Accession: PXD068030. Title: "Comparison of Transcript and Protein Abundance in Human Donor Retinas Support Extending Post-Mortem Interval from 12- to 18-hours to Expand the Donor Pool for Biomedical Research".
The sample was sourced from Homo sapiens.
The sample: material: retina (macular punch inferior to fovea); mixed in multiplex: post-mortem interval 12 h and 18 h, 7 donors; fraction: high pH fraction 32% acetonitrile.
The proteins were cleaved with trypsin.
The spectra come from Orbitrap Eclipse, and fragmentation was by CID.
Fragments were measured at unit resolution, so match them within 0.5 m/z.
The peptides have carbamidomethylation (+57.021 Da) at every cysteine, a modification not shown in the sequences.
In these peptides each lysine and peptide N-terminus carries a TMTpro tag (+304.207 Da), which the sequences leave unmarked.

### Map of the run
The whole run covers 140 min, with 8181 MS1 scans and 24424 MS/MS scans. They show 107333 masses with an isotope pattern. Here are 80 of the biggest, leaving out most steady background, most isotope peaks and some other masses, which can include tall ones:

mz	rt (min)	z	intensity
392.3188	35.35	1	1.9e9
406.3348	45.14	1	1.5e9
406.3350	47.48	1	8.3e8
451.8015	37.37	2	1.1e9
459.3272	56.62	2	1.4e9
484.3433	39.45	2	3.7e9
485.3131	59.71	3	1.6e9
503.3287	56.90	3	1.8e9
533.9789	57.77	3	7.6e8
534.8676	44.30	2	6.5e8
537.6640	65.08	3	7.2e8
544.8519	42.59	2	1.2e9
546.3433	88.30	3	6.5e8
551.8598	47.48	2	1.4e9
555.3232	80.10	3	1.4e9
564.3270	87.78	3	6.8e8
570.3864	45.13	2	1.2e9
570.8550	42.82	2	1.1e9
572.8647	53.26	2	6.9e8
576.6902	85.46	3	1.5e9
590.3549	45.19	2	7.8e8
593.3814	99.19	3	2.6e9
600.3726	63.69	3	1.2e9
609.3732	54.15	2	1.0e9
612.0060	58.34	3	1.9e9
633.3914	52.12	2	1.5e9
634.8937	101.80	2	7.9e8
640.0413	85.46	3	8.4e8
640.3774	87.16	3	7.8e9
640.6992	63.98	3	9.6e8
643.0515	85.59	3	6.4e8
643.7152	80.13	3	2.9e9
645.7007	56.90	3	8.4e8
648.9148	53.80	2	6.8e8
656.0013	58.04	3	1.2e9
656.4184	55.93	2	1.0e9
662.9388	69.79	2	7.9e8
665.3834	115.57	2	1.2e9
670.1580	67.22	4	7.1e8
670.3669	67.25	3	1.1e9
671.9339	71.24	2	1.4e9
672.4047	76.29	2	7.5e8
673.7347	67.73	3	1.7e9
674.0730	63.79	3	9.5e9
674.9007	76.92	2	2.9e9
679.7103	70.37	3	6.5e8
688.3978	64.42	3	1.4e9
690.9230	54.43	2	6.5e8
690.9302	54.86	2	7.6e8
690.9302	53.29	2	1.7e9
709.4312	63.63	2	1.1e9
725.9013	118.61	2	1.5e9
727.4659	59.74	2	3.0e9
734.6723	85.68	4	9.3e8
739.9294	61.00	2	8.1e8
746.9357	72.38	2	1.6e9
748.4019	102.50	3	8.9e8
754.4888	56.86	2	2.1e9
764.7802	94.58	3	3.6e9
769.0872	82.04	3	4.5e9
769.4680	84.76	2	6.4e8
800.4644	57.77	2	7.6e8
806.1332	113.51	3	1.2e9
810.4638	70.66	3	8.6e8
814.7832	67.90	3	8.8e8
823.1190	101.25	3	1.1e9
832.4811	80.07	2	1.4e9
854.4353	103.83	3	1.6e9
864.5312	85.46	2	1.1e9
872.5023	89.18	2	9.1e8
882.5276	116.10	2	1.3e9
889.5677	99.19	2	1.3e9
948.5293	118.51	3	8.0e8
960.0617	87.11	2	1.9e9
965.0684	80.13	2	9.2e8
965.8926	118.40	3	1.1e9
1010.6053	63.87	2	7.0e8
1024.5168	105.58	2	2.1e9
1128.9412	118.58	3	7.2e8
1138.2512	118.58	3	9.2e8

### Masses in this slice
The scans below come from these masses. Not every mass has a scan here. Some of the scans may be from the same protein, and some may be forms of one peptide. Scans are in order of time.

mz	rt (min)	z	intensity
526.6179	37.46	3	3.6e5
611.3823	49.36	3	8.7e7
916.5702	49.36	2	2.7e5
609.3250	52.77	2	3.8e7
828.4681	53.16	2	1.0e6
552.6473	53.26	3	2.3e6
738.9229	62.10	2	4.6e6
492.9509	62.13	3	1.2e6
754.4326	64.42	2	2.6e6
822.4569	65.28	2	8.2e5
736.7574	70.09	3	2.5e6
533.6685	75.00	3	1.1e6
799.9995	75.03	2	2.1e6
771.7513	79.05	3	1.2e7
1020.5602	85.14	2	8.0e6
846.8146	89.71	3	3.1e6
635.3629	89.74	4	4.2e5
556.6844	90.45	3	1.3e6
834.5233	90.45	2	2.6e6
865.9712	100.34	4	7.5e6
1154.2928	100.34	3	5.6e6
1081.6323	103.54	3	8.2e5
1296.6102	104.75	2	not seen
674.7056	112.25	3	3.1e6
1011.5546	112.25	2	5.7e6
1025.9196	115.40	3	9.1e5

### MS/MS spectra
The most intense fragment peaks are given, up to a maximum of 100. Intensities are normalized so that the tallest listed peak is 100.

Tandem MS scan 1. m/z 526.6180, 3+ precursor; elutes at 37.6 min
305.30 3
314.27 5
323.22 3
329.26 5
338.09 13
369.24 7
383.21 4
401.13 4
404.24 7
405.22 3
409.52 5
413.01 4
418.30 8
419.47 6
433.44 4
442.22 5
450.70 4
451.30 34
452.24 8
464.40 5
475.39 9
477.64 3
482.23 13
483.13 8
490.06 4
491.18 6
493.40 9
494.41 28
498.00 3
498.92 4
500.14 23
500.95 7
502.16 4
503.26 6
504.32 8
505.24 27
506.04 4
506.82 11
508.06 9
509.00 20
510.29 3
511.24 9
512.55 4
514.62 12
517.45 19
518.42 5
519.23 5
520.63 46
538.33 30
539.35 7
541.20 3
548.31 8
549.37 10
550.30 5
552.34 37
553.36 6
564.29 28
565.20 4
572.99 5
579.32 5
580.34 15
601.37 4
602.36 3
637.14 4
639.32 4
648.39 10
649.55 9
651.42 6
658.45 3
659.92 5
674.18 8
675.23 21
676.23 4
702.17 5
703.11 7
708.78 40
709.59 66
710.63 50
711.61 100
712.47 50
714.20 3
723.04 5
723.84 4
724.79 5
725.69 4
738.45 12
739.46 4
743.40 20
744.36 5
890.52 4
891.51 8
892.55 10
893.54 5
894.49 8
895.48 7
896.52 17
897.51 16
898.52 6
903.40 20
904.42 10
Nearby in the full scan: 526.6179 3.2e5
What each peak is: 451.30 -> y1; 538.33 -> y2; 418.30 -> y4 2+; 580.34 -> b3; 743.40 -> b4; 903.40 -> b5; 564.29 -> b7 2+; 552.34 -> a3; 539.35 -> y2 M+1; 744.36 -> b4 M+1; 904.42 -> b5 M+1
Hits:
  GFAYCHSK [very high]

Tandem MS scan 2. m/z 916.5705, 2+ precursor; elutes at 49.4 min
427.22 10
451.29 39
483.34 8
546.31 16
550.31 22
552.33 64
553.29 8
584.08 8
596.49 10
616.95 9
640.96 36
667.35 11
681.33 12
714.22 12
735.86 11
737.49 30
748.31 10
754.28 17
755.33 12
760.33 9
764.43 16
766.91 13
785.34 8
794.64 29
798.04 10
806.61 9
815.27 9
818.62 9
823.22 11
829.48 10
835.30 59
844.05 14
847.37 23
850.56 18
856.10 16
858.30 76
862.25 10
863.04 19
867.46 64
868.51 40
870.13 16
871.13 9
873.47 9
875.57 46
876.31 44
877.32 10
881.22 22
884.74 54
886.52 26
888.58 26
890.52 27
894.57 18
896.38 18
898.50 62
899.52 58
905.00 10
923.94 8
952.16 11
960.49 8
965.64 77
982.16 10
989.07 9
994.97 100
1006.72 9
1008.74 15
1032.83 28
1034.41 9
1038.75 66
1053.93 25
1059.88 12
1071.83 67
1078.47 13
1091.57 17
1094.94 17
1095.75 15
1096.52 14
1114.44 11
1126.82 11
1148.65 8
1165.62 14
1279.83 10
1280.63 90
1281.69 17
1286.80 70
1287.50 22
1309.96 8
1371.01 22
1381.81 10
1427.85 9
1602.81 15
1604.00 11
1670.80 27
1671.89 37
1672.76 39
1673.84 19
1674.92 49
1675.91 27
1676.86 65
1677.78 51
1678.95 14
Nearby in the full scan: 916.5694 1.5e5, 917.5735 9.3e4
What each peak is: 451.29 -> y1; 552.33 -> y2; 667.35 -> y3; 754.28 -> y4; 867.46 -> y5; 737.49 -> b1; 850.56 -> b2; 965.64 -> b3; 1165.62 -> b5; 1280.63 -> b6; 640.96 -> b6 2+; 1381.81 -> b7; 1148.65 -> b5-NH3; 553.29 -> y2 M+1; 868.51 -> y5 M+1; 1281.69 -> b6 M+1
Hits:
  KLDLSDTK [very high]

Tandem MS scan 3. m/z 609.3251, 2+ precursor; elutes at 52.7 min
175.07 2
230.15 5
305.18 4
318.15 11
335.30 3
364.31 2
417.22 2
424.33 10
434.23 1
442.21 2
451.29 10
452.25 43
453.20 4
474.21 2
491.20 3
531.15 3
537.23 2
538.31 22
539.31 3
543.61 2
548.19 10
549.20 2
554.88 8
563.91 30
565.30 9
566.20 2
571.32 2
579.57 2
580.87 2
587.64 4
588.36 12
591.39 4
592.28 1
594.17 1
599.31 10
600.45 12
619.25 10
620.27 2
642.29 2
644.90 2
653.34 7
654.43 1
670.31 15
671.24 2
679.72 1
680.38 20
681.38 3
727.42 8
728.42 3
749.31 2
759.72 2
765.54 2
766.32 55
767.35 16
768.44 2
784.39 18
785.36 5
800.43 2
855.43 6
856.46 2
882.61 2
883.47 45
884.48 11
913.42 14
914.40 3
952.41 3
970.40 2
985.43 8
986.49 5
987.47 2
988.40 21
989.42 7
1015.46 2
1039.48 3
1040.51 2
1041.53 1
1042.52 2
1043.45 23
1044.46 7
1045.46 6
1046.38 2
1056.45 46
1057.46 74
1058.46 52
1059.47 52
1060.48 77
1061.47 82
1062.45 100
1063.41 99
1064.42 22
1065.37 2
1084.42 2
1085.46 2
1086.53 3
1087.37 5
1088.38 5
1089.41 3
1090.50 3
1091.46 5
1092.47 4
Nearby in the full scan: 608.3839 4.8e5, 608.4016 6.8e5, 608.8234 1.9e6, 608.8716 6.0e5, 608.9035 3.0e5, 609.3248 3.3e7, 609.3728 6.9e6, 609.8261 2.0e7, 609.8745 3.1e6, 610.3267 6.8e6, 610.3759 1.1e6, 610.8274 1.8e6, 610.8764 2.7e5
What each peak is: 175.07 -> y1; 434.23 -> y3; 491.20 -> y4; 548.19 -> y5; 619.25 -> y6; 766.32 -> y7; 452.25 -> b1; 599.31 -> b2; 670.31 -> b3; 727.42 -> b4; 784.39 -> b5; 883.47 -> b6; 1043.45 -> b7; 318.15 -> y2-NH3; 474.21 -> y4-NH3; 531.15 -> y5-NH3; 424.33 -> a1; 571.32 -> a2; 855.43 -> a6; 1015.46 -> a7; 600.45 -> precursor-H2O 2+; 453.20 -> b1 M+1; 549.20 -> y5 M+1; 620.27 -> y6 M+1; 671.24 -> b3 M+1; 728.42 -> b4 M+1; 767.35 -> y7 M+1; 785.36 -> b5 M+1; 884.48 -> b6 M+1; 1044.46 -> b7 M+1
Hits:
  FFAGGVCR [very high]

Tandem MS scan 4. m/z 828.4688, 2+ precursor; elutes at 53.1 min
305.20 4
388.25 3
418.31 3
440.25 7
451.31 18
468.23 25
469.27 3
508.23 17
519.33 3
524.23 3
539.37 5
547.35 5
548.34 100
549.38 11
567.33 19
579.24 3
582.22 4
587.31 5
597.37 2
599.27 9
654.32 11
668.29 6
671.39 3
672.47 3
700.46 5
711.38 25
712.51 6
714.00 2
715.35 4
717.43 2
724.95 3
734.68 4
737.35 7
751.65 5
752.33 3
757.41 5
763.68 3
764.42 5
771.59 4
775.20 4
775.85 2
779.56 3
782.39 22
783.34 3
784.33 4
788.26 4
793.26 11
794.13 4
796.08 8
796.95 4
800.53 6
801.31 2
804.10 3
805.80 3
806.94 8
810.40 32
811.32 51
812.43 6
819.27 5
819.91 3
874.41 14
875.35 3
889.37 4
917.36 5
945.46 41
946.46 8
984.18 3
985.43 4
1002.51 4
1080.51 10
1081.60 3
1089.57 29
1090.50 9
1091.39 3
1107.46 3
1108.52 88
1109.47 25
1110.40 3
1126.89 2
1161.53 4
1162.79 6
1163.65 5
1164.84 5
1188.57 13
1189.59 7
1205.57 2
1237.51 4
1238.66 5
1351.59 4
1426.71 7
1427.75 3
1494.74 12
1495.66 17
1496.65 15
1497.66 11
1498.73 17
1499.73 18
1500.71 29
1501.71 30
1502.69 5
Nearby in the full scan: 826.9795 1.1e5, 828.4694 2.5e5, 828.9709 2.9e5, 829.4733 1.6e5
What each peak is: 451.31 -> y1; 548.34 -> y2; 711.38 -> y3; 874.41 -> y4; 1002.51 -> y5; 1089.57 -> y6; 1188.57 -> y7; 468.23 -> b1; 567.33 -> b2; 654.32 -> b3; 782.39 -> b4; 945.46 -> b5; 1108.52 -> b6; 1205.57 -> b7; 764.42 -> b4-H2O; 440.25 -> a1; 539.37 -> a2; 1080.51 -> a6; 469.27 -> b1 M+1; 712.51 -> y3 M+1; 783.34 -> b4 M+1; 875.35 -> y4 M+1; 946.46 -> b5 M+1; 1109.47 -> b6 M+1; 1189.59 -> y7 M+1
Hits:
  YVSQYYPK [very high]

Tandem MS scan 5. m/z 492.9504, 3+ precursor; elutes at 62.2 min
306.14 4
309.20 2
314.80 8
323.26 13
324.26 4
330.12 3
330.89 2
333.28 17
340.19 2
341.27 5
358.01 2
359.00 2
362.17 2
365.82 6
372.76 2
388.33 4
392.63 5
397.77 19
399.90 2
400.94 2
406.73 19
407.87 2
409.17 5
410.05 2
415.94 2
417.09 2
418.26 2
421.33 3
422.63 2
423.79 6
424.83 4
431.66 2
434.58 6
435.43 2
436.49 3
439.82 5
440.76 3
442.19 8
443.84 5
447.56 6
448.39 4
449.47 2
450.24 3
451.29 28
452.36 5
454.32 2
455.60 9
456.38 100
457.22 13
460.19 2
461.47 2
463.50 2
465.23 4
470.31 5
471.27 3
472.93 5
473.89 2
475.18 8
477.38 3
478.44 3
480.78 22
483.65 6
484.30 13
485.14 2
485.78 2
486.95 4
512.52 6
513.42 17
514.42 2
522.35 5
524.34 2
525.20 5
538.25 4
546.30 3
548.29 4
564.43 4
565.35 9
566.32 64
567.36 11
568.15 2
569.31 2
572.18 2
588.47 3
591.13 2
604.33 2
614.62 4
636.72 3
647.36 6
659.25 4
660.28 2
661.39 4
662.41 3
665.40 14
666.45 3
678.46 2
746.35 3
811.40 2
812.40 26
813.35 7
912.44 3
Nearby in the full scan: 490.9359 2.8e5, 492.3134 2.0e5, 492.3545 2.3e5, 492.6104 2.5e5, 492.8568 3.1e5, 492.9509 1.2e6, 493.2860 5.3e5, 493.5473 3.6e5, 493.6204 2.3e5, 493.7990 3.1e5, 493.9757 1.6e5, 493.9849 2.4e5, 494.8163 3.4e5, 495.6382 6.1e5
What each peak is: 451.29 -> y1; 566.32 -> y2; 665.40 -> y3; 456.38 -> b5 2+; 548.29 -> y2-H2O; 333.28 -> y3 2+ or b3 2+; 397.77 -> b4-H2O 2+ or y4-H2O 2+; 406.73 -> y4 2+ or b4 2+; 812.40 -> b4 or y4; 452.36 -> y1 M+1; 567.36 -> y2 M+1; 666.45 -> y3 M+1
Hits:
  LCSFVDK [very high]

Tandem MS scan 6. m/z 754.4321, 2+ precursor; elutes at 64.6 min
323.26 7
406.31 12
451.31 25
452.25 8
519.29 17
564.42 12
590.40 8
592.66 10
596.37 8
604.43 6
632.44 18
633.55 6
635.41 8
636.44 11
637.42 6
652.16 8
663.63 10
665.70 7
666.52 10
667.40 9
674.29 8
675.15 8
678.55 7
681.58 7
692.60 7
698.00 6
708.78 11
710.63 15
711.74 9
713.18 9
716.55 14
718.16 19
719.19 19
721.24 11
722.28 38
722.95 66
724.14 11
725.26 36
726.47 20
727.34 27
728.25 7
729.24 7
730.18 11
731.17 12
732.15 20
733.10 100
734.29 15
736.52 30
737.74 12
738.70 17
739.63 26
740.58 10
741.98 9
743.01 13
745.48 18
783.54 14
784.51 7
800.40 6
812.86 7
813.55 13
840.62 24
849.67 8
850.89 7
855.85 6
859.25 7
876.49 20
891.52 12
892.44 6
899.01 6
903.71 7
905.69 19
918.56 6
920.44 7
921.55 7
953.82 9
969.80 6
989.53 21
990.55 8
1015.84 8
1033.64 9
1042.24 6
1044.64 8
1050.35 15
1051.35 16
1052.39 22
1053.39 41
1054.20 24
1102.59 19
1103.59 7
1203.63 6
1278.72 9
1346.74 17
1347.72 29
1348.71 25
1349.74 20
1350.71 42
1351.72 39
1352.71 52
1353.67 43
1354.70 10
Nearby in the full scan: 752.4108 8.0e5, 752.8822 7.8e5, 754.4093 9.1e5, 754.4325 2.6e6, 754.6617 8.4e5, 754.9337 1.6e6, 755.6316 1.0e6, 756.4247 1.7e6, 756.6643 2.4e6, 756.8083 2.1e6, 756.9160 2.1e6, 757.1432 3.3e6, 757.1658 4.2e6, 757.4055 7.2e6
What each peak is: 876.49 -> y8; 989.53 -> y9; 1102.59 -> y10; 406.31 -> b1; 519.29 -> b2; 632.44 -> b3; 920.44 -> b5; 1033.64 -> b6; 604.43 -> a3; 745.48 -> precursor-H2O 2+; 633.55 -> b3 M+1; 990.55 -> y9 M+1; 1103.59 -> y10 M+1
Hits:
  TLIQCLGSVGR [high]

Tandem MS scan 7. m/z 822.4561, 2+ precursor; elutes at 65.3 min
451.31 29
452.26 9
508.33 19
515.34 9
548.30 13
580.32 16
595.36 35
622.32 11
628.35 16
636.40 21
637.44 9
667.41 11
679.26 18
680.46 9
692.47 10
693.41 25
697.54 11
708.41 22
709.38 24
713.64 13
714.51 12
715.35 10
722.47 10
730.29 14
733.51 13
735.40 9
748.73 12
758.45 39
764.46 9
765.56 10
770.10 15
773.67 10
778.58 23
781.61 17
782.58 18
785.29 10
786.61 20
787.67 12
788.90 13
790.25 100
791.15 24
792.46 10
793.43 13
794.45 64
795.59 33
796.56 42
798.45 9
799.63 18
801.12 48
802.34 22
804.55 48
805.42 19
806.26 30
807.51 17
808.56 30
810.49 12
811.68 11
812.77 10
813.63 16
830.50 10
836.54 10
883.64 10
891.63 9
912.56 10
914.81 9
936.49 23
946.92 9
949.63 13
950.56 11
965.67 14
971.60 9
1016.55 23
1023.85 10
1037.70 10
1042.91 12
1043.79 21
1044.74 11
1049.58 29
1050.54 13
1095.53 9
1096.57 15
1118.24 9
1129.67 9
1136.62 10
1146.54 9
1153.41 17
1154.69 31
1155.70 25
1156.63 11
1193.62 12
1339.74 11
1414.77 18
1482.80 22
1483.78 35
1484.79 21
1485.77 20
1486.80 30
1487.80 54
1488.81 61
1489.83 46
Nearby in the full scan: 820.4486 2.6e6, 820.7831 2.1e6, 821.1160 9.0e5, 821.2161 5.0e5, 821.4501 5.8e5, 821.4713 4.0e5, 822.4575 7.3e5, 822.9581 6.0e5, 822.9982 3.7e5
What each peak is: 451.31 -> y1; 508.33 -> y2; 595.36 -> y3; 708.41 -> y4; 836.54 -> y5; 965.67 -> y6; 1096.57 -> y7; 548.30 -> b2; 679.26 -> b3; 808.56 -> b4; 936.49 -> b5; 1049.58 -> b6; 1136.62 -> b7; 1193.62 -> b8; 813.63 -> precursor-H2O 2+; 452.26 -> y1 M+1; 1050.54 -> b6 M+1
Hits:
  GWMEQISGK [very high]

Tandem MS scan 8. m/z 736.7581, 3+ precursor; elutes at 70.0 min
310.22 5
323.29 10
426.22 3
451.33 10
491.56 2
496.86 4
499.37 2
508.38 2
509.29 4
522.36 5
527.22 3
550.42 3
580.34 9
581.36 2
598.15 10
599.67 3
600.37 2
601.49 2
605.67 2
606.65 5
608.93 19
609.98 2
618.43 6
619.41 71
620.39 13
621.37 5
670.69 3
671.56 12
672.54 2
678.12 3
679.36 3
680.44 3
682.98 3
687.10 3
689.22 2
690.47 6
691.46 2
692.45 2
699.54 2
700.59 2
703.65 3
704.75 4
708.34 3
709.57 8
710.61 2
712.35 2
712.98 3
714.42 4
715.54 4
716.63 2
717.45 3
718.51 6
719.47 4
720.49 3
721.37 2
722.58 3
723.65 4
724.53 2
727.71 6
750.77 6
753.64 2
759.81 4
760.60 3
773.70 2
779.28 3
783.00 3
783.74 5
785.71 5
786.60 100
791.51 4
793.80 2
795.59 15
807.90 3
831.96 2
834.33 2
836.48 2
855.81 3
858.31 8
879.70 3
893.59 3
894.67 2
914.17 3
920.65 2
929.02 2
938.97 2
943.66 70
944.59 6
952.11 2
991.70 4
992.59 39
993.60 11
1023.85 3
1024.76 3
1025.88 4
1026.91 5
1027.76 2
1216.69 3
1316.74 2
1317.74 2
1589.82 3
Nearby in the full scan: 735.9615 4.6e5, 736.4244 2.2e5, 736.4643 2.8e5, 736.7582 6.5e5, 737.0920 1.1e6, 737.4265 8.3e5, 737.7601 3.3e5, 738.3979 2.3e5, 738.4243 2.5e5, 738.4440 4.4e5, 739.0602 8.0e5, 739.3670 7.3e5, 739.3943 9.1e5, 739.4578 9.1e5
What each peak is: 451.33 -> y1; 522.36 -> y2; 619.41 -> y3; 690.47 -> y4; 791.51 -> y5; 920.65 -> y6; 1216.69 -> y9; 608.93 -> y9 2+; 687.10 -> y11 2+; 836.48 -> b5; 893.59 -> b6; 992.59 -> b7; 709.57 -> b11 2+; 1589.82 -> b13; 795.59 -> b13 2+; 786.60 -> b13-H2O 2+; 620.39 -> y3 M+1; 691.46 -> y4 M+1; 894.67 -> b6 M+1; 993.60 -> b7 M+1
Hits:
  LSSMLGVPAQETAPAK [very high]

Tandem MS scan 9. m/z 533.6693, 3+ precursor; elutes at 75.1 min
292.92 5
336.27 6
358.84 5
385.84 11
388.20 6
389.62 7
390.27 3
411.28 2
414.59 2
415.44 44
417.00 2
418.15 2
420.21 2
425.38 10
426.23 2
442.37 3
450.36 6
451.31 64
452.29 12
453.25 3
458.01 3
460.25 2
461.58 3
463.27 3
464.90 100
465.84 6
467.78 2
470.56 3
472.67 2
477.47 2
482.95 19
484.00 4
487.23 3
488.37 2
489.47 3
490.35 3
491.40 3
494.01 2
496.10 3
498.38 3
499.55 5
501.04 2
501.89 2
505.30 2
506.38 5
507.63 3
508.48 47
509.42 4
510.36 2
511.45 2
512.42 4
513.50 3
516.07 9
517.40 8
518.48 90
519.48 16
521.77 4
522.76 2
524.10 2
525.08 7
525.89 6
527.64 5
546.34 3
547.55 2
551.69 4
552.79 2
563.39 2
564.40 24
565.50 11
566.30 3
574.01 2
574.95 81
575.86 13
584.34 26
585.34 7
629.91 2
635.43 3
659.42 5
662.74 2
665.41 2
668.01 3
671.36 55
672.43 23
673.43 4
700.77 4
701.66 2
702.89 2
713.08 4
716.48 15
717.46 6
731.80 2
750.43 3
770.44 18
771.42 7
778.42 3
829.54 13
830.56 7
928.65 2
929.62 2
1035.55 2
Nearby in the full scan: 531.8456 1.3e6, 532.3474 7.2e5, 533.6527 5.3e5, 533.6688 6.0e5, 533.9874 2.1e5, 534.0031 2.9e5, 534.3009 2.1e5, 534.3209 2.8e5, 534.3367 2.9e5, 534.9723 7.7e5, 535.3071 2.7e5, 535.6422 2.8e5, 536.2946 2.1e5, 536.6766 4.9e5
What each peak is: 487.23 -> y4; 584.34 -> y5; 671.36 -> y6; 770.44 -> y7; 385.84 -> y7 2+; 546.34 -> b3; 659.42 -> b4; 716.48 -> b5; 829.54 -> b6; 415.44 -> b6 2+; 928.65 -> b7; 464.90 -> b7 2+; 508.48 -> b8 2+; 518.48 -> a3 or y10-H2O 2+; 585.34 -> y5 M+1; 672.43 -> y6 M+1; 717.46 -> b5 M+1; 771.42 -> y7 M+1; 830.56 -> b6 M+1
Hits:
  ALGLGLVSPAQLR [very high]

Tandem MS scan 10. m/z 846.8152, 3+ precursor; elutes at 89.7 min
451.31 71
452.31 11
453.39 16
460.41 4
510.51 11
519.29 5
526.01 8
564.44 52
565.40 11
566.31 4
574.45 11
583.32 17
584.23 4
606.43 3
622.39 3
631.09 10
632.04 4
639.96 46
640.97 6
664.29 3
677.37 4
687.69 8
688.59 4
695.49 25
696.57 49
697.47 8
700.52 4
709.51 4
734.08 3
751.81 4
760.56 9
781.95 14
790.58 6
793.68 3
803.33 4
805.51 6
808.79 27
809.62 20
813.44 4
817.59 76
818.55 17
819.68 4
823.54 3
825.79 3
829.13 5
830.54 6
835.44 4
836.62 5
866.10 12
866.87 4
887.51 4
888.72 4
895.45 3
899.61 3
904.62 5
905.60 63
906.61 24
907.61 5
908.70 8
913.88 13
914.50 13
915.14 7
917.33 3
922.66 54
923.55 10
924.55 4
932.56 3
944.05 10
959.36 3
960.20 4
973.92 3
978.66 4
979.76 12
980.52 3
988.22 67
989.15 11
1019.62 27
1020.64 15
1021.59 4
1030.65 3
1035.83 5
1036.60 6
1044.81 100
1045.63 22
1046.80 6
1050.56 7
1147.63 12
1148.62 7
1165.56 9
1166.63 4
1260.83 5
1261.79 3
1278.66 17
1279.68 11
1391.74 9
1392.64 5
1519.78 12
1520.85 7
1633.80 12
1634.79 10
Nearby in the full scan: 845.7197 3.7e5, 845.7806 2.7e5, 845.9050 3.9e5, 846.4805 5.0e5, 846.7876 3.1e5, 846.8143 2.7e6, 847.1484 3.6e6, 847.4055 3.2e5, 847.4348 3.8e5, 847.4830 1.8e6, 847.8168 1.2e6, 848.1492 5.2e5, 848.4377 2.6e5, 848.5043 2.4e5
What each peak is: 451.31 -> y1; 564.44 -> y2; 695.49 -> y3; 905.60 -> y5; 453.39 -> y5 2+; 1019.62 -> y6; 510.51 -> y6 2+; 1147.63 -> y7; 1260.83 -> y8; 631.09 -> y8 2+; 519.29 -> b2; 606.43 -> b3; 677.37 -> b4; 805.51 -> b5; 1050.56 -> b7; 526.01 -> b7 2+; 1165.56 -> b8; 583.32 -> b8 2+; 1278.66 -> b9; 639.96 -> b9 2+; 1391.74 -> b10; 696.57 -> b10 2+; 1519.78 -> b11; 760.56 -> b11 2+; 1633.80 -> b12; 817.59 -> b12 2+; 866.10 -> b13 2+; 922.66 -> b14 2+; 988.22 -> b15 2+; 1044.81 -> b16 2+; 574.45 -> y7 2+ or b8-H2O 2+; 687.69 -> y9 2+ or b10-H2O 2+; 452.31 -> y1 M+1; 565.40 -> y2 M+1; 906.61 -> y5 M+1; 1020.64 -> y6 M+1; 1148.62 -> y7 M+1; 1166.63 -> b8 M+1; 1261.79 -> y8 M+1; 1279.68 -> b9 M+1; 1392.64 -> b10 M+1; 1520.85 -> b11 M+1; 1634.79 -> b12 M+1
Hits:
  TISAQNMDILQNPLMIK [very high]

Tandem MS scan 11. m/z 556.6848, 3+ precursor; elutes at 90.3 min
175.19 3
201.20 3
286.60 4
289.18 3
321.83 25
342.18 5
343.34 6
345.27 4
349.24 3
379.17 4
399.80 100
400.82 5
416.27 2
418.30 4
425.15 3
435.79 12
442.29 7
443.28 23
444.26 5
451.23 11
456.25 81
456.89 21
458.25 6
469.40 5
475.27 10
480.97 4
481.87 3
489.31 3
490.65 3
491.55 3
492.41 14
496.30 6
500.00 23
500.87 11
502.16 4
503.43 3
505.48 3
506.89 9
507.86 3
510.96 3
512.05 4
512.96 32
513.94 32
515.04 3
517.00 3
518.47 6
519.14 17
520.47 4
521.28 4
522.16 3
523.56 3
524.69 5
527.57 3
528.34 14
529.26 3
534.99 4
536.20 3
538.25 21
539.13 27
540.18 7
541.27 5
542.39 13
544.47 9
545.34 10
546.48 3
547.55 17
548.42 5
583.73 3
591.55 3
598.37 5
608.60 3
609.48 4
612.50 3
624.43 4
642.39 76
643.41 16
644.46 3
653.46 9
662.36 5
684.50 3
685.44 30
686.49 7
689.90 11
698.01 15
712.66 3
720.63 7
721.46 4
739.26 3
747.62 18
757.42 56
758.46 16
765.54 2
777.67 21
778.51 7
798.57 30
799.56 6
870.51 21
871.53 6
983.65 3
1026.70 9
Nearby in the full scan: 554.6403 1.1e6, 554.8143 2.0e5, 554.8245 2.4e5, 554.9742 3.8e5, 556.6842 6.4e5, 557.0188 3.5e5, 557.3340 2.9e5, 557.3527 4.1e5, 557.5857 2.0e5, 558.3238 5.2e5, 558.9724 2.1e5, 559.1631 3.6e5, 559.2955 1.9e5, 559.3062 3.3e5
What each peak is: 175.19 -> y1; 345.27 -> y3; 545.34 -> y5; 642.39 -> y6; 321.83 -> y6 2+; 757.42 -> y7; 379.17 -> y7 2+; 870.51 -> y8; 435.79 -> y8 2+; 983.65 -> y9; 492.41 -> y9 2+; 418.30 -> b1; 475.27 -> b2; 685.44 -> b4; 798.57 -> b5; 399.80 -> b5 2+; 456.25 -> b6 2+; 1026.70 -> b7; 698.01 -> b11 2+; 747.62 -> b12 2+; 528.34 -> y5-NH3; 653.46 -> b10-H2O 2+; 544.47 -> a3; 529.26 -> y5-NH3 M+1; 546.48 -> y5 M+1; 643.41 -> y6 M+1; 686.49 -> b4 M+1; 758.46 -> y7 M+1; 799.56 -> b5 M+1; 871.53 -> y8 M+1
Hits:
  LGPLLLDPSLAVR [very high]

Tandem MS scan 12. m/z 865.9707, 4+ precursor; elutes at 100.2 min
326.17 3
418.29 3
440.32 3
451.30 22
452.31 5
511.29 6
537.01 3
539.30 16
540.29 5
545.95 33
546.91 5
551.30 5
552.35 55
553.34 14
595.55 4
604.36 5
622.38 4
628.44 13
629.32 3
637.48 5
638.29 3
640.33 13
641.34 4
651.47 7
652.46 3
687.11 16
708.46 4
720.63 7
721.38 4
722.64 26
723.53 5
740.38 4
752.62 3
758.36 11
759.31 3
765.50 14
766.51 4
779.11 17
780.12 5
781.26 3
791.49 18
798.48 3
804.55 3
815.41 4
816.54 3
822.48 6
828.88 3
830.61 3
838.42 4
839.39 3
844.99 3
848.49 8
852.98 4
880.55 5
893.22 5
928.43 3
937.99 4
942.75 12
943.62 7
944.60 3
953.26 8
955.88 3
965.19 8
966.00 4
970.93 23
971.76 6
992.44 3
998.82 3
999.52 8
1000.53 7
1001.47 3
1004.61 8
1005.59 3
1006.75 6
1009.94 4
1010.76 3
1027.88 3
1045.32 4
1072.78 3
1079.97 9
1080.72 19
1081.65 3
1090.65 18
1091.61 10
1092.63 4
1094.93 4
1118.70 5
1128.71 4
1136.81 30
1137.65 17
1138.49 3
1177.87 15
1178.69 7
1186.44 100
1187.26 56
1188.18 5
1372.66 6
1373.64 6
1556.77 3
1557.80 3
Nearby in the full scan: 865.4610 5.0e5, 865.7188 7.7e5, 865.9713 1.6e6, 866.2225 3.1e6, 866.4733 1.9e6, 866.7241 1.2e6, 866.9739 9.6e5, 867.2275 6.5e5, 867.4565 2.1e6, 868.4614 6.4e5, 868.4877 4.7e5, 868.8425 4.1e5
What each peak is: 451.30 -> y1; 552.35 -> y2; 651.47 -> y3; 708.46 -> y4; 765.50 -> y5; 880.55 -> y6; 1090.65 -> y8; 545.95 -> y8 2+; 953.26 -> y15 2+; 1045.32 -> y17 2+; 798.48 -> b4; 1372.66 -> b10; 687.11 -> b10 2+; 722.64 -> b11 2+; 1556.77 -> b12; 779.11 -> b12 2+; 942.75 -> b15 2+; 1079.97 -> b17 2+; 1136.81 -> b18 2+; 1186.44 -> b19 2+; 440.32 -> a1; 452.31 -> y1 M+1; 553.34 -> y2 M+1; 652.46 -> y3 M+1; 766.51 -> y5 M+1; 1091.61 -> y8 M+1; 1373.64 -> b10 M+1; 1557.80 -> b12 M+1
Hits:
  YNTDAMTTAVALNNVQFLVPIDGGVTK [very high]

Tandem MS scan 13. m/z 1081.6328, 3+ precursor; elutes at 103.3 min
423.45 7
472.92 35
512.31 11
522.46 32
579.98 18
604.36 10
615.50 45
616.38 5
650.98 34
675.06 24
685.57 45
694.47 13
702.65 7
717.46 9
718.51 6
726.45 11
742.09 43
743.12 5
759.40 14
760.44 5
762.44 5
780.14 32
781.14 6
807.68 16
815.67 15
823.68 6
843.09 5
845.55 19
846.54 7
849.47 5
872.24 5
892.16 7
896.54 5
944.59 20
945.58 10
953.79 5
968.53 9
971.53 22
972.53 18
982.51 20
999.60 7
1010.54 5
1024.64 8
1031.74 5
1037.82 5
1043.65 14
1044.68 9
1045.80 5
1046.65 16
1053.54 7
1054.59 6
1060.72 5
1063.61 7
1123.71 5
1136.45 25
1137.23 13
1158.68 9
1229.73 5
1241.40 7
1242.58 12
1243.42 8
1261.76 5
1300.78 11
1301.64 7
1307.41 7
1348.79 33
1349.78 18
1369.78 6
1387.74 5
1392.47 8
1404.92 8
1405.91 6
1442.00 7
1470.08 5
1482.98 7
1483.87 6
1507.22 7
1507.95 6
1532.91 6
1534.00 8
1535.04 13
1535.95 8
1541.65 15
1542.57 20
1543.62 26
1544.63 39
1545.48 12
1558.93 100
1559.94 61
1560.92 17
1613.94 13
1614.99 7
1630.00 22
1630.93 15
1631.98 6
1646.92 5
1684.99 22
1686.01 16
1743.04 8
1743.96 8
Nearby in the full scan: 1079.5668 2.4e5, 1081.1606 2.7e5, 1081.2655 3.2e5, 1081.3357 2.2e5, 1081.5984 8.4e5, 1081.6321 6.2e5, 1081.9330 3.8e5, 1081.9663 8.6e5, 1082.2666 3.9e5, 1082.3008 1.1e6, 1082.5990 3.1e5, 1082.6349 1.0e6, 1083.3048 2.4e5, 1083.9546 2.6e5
What each peak is: 512.31 -> y4; 726.45 -> y6; 896.54 -> y8; 1024.64 -> y9; 1123.71 -> y10; 1348.79 -> y12; 675.06 -> y12 2+; 1558.93 -> y14; 780.14 -> y14 2+; 1630.00 -> y15; 815.67 -> y15 2+; 1743.04 -> y16; 872.24 -> y16 2+; 604.36 -> b3; 717.46 -> b4; 845.55 -> b5; 944.59 -> b6; 472.92 -> b6 2+; 1043.65 -> b7; 522.46 -> b7 2+; 1158.68 -> b8; 579.98 -> b8 2+; 1229.73 -> b9; 615.50 -> b9 2+; 1300.78 -> b10; 650.98 -> b10 2+; 1387.74 -> b11; 694.47 -> b11 2+; 1613.94 -> b13; 1684.99 -> b14; 1060.72 -> b18 2+; 1535.04 -> b27 2+; 1369.78 -> b11-H2O; 846.54 -> b5 M+1; 945.58 -> b6 M+1; 1044.68 -> b7 M+1; 1301.64 -> b10 M+1; 1349.78 -> y12 M+1; 1559.94 -> y14 M+1; 1614.99 -> b13 M+1; 1630.93 -> y15 M+1; 1686.01 -> b14 M+1; 1743.96 -> y16 M+1
Hits:
  LGEIQVVDAASLLAPLPQVQAVTISHIR [very high]

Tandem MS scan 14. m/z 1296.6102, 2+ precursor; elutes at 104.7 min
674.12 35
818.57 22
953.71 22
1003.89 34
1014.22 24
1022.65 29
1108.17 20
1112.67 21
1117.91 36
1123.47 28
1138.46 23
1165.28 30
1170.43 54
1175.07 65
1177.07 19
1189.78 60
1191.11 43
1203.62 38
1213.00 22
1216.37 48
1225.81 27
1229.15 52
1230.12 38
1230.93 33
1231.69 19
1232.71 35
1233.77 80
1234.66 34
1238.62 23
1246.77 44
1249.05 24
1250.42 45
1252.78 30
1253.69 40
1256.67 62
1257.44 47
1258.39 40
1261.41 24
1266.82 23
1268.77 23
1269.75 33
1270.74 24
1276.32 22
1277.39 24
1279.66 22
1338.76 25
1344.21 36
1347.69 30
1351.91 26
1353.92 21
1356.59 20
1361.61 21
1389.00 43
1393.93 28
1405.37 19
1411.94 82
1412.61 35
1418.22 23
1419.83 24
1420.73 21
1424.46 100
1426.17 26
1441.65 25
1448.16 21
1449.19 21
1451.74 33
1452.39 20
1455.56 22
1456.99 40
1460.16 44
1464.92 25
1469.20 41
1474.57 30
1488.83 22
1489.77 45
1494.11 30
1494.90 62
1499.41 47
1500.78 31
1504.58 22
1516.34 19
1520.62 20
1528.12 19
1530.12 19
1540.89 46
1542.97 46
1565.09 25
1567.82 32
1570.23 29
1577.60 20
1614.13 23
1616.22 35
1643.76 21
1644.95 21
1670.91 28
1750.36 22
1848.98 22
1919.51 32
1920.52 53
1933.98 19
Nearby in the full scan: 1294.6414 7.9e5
What each peak is: no ion series assigned
Hits: unknown

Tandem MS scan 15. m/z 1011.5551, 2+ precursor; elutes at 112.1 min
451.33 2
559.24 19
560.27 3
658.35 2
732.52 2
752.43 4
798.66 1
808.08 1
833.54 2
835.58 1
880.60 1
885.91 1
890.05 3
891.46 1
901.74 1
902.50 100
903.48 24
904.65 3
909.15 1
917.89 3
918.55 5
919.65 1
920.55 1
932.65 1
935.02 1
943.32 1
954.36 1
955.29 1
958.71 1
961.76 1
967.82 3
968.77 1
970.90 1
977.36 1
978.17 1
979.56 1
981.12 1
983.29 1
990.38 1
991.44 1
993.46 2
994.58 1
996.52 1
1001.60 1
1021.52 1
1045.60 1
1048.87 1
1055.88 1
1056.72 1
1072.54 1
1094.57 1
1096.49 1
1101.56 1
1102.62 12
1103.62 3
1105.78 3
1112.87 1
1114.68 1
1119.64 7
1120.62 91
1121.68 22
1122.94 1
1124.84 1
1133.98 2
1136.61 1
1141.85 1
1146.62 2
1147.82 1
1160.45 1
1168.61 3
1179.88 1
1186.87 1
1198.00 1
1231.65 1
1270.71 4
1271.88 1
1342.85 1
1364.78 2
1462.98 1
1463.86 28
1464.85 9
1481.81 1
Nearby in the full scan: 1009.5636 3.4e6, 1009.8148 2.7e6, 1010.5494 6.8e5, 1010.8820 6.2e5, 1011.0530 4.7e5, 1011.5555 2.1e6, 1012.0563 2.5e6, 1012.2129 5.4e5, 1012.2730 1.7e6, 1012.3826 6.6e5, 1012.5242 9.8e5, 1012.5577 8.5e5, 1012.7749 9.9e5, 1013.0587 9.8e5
What each peak is: 559.24 -> y5; 658.35 -> y6; 902.50 -> y8; 1102.62 -> y10; 1270.71 -> y12; 752.43 -> b4; 1120.62 -> b8; 1463.86 -> b11; 993.46 -> a7; 560.27 -> y5 M+1; 1121.68 -> b8 M+1; 1271.88 -> y12 M+1; 1464.85 -> b11 M+1
Hits:
  IGYNPATVPFVPISGW [high]

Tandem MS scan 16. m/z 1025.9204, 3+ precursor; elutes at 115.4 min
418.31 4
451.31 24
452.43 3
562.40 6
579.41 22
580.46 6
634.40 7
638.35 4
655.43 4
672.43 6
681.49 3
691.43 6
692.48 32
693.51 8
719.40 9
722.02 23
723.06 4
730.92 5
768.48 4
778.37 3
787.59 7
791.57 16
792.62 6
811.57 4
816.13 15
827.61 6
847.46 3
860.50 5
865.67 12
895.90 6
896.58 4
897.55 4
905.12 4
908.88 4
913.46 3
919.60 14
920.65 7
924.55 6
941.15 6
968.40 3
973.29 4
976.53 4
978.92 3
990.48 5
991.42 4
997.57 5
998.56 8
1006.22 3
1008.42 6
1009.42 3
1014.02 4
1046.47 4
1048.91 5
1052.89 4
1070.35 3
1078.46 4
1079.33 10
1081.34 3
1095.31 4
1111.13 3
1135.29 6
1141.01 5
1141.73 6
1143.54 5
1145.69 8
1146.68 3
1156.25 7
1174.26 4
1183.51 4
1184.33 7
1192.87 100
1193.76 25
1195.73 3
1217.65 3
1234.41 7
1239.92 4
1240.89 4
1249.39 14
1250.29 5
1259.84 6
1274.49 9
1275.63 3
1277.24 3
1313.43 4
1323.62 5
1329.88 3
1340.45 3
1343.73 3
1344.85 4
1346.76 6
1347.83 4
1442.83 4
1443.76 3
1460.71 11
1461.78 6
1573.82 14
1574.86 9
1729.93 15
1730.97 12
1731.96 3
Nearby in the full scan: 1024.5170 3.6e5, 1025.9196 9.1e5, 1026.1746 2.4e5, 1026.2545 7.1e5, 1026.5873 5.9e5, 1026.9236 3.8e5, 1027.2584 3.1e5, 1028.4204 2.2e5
What each peak is: 451.31 -> y1; 579.41 -> y2; 692.48 -> y3; 791.57 -> y4; 919.60 -> y5; 1259.84 -> y8; 1346.76 -> y9; 418.31 -> b1; 634.40 -> b3; 860.50 -> b5; 1046.47 -> b7; 1460.71 -> b11; 730.92 -> b11 2+; 1573.82 -> b12; 816.13 -> b13 2+; 1729.93 -> b14; 865.67 -> b14 2+; 1079.33 -> b18 2+; 1192.87 -> b20 2+; 1249.39 -> b21 2+; 562.40 -> y2-NH3; 913.46 -> b6-H2O; 722.02 -> b11-H2O 2+; 452.43 -> y1 M+1; 580.46 -> y2 M+1; 693.51 -> y3 M+1; 792.62 -> y4 M+1; 920.65 -> y5 M+1; 1347.83 -> y9 M+1; 1461.78 -> b11 M+1; 1574.86 -> b12 M+1; 1730.97 -> b14 M+1
Hits:
  ISEPEADVESVLGVSNLLQVLQK [very high]

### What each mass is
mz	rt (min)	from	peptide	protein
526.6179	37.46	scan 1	GFAYCHSK	RDH12
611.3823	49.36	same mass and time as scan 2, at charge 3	KLDLSDTK	RDH12 (or a close relative)
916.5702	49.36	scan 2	KLDLSDTK	RDH12 (or a close relative)
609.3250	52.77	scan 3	FFAGGVCR	RDH12
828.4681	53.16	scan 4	YVSQYYPK	HP1BP3
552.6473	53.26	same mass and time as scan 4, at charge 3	YVSQYYPK	HP1BP3
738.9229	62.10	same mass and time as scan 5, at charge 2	LCSFVDK	CDC42BPB
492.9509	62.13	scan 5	LCSFVDK	CDC42BPB
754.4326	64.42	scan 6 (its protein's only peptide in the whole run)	TLIQCLGSVGR	CAND2 (rests on one peptide)
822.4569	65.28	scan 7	GWMEQISGK	HP1BP3
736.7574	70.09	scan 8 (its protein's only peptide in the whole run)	LSSMLGVPAQETAPAK	THTPA (rests on one peptide)
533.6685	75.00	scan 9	ALGLGLVSPAQLR	ATPAF1
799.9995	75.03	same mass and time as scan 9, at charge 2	ALGLGLVSPAQLR	ATPAF1
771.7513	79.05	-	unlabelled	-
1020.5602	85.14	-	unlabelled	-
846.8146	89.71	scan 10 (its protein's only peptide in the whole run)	TISAQNMDILQNPLMIK	NAGA (rests on one peptide)
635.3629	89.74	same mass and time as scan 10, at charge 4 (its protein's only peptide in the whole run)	TISAQNMDILQNPLMIK	NAGA (rests on one peptide)
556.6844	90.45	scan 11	LGPLLLDPSLAVR	HEATR3
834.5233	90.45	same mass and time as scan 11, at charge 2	LGPLLLDPSLAVR	HEATR3
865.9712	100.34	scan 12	YNTDAMTTAVALNNVQFLVPIDGGVTK	SGIP1
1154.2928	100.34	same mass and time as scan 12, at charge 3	YNTDAMTTAVALNNVQFLVPIDGGVTK	SGIP1
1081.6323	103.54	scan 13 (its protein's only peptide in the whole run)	LGEIQVVDAASLLAPLPQVQAVTISHIR	ENGASE (rests on one peptide)
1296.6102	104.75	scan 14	unlabelled	-
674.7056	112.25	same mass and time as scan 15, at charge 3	IGYNPATVPFVPISGW	EEF1A2
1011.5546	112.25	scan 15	IGYNPATVPFVPISGW	EEF1A2
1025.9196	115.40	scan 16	ISEPEADVESVLGVSNLLQVLQK	LTN1

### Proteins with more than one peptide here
- Scans 1, 2 and 3: 3 peptides of Retinol dehydrogenase 12 (RDH12, Q96NR8). These scans cover residues 25-32, 96-103 and 197-204 of its 316 residues. 1 of the peptides could also come from a close relative.
- Scans 4 and 7: 2 peptides of Heterochromatin protein 1-binding protein 3 (HP1BP3, Q5SSJ5). These scans cover residues 284-291 and 395-403 of its 553 residues.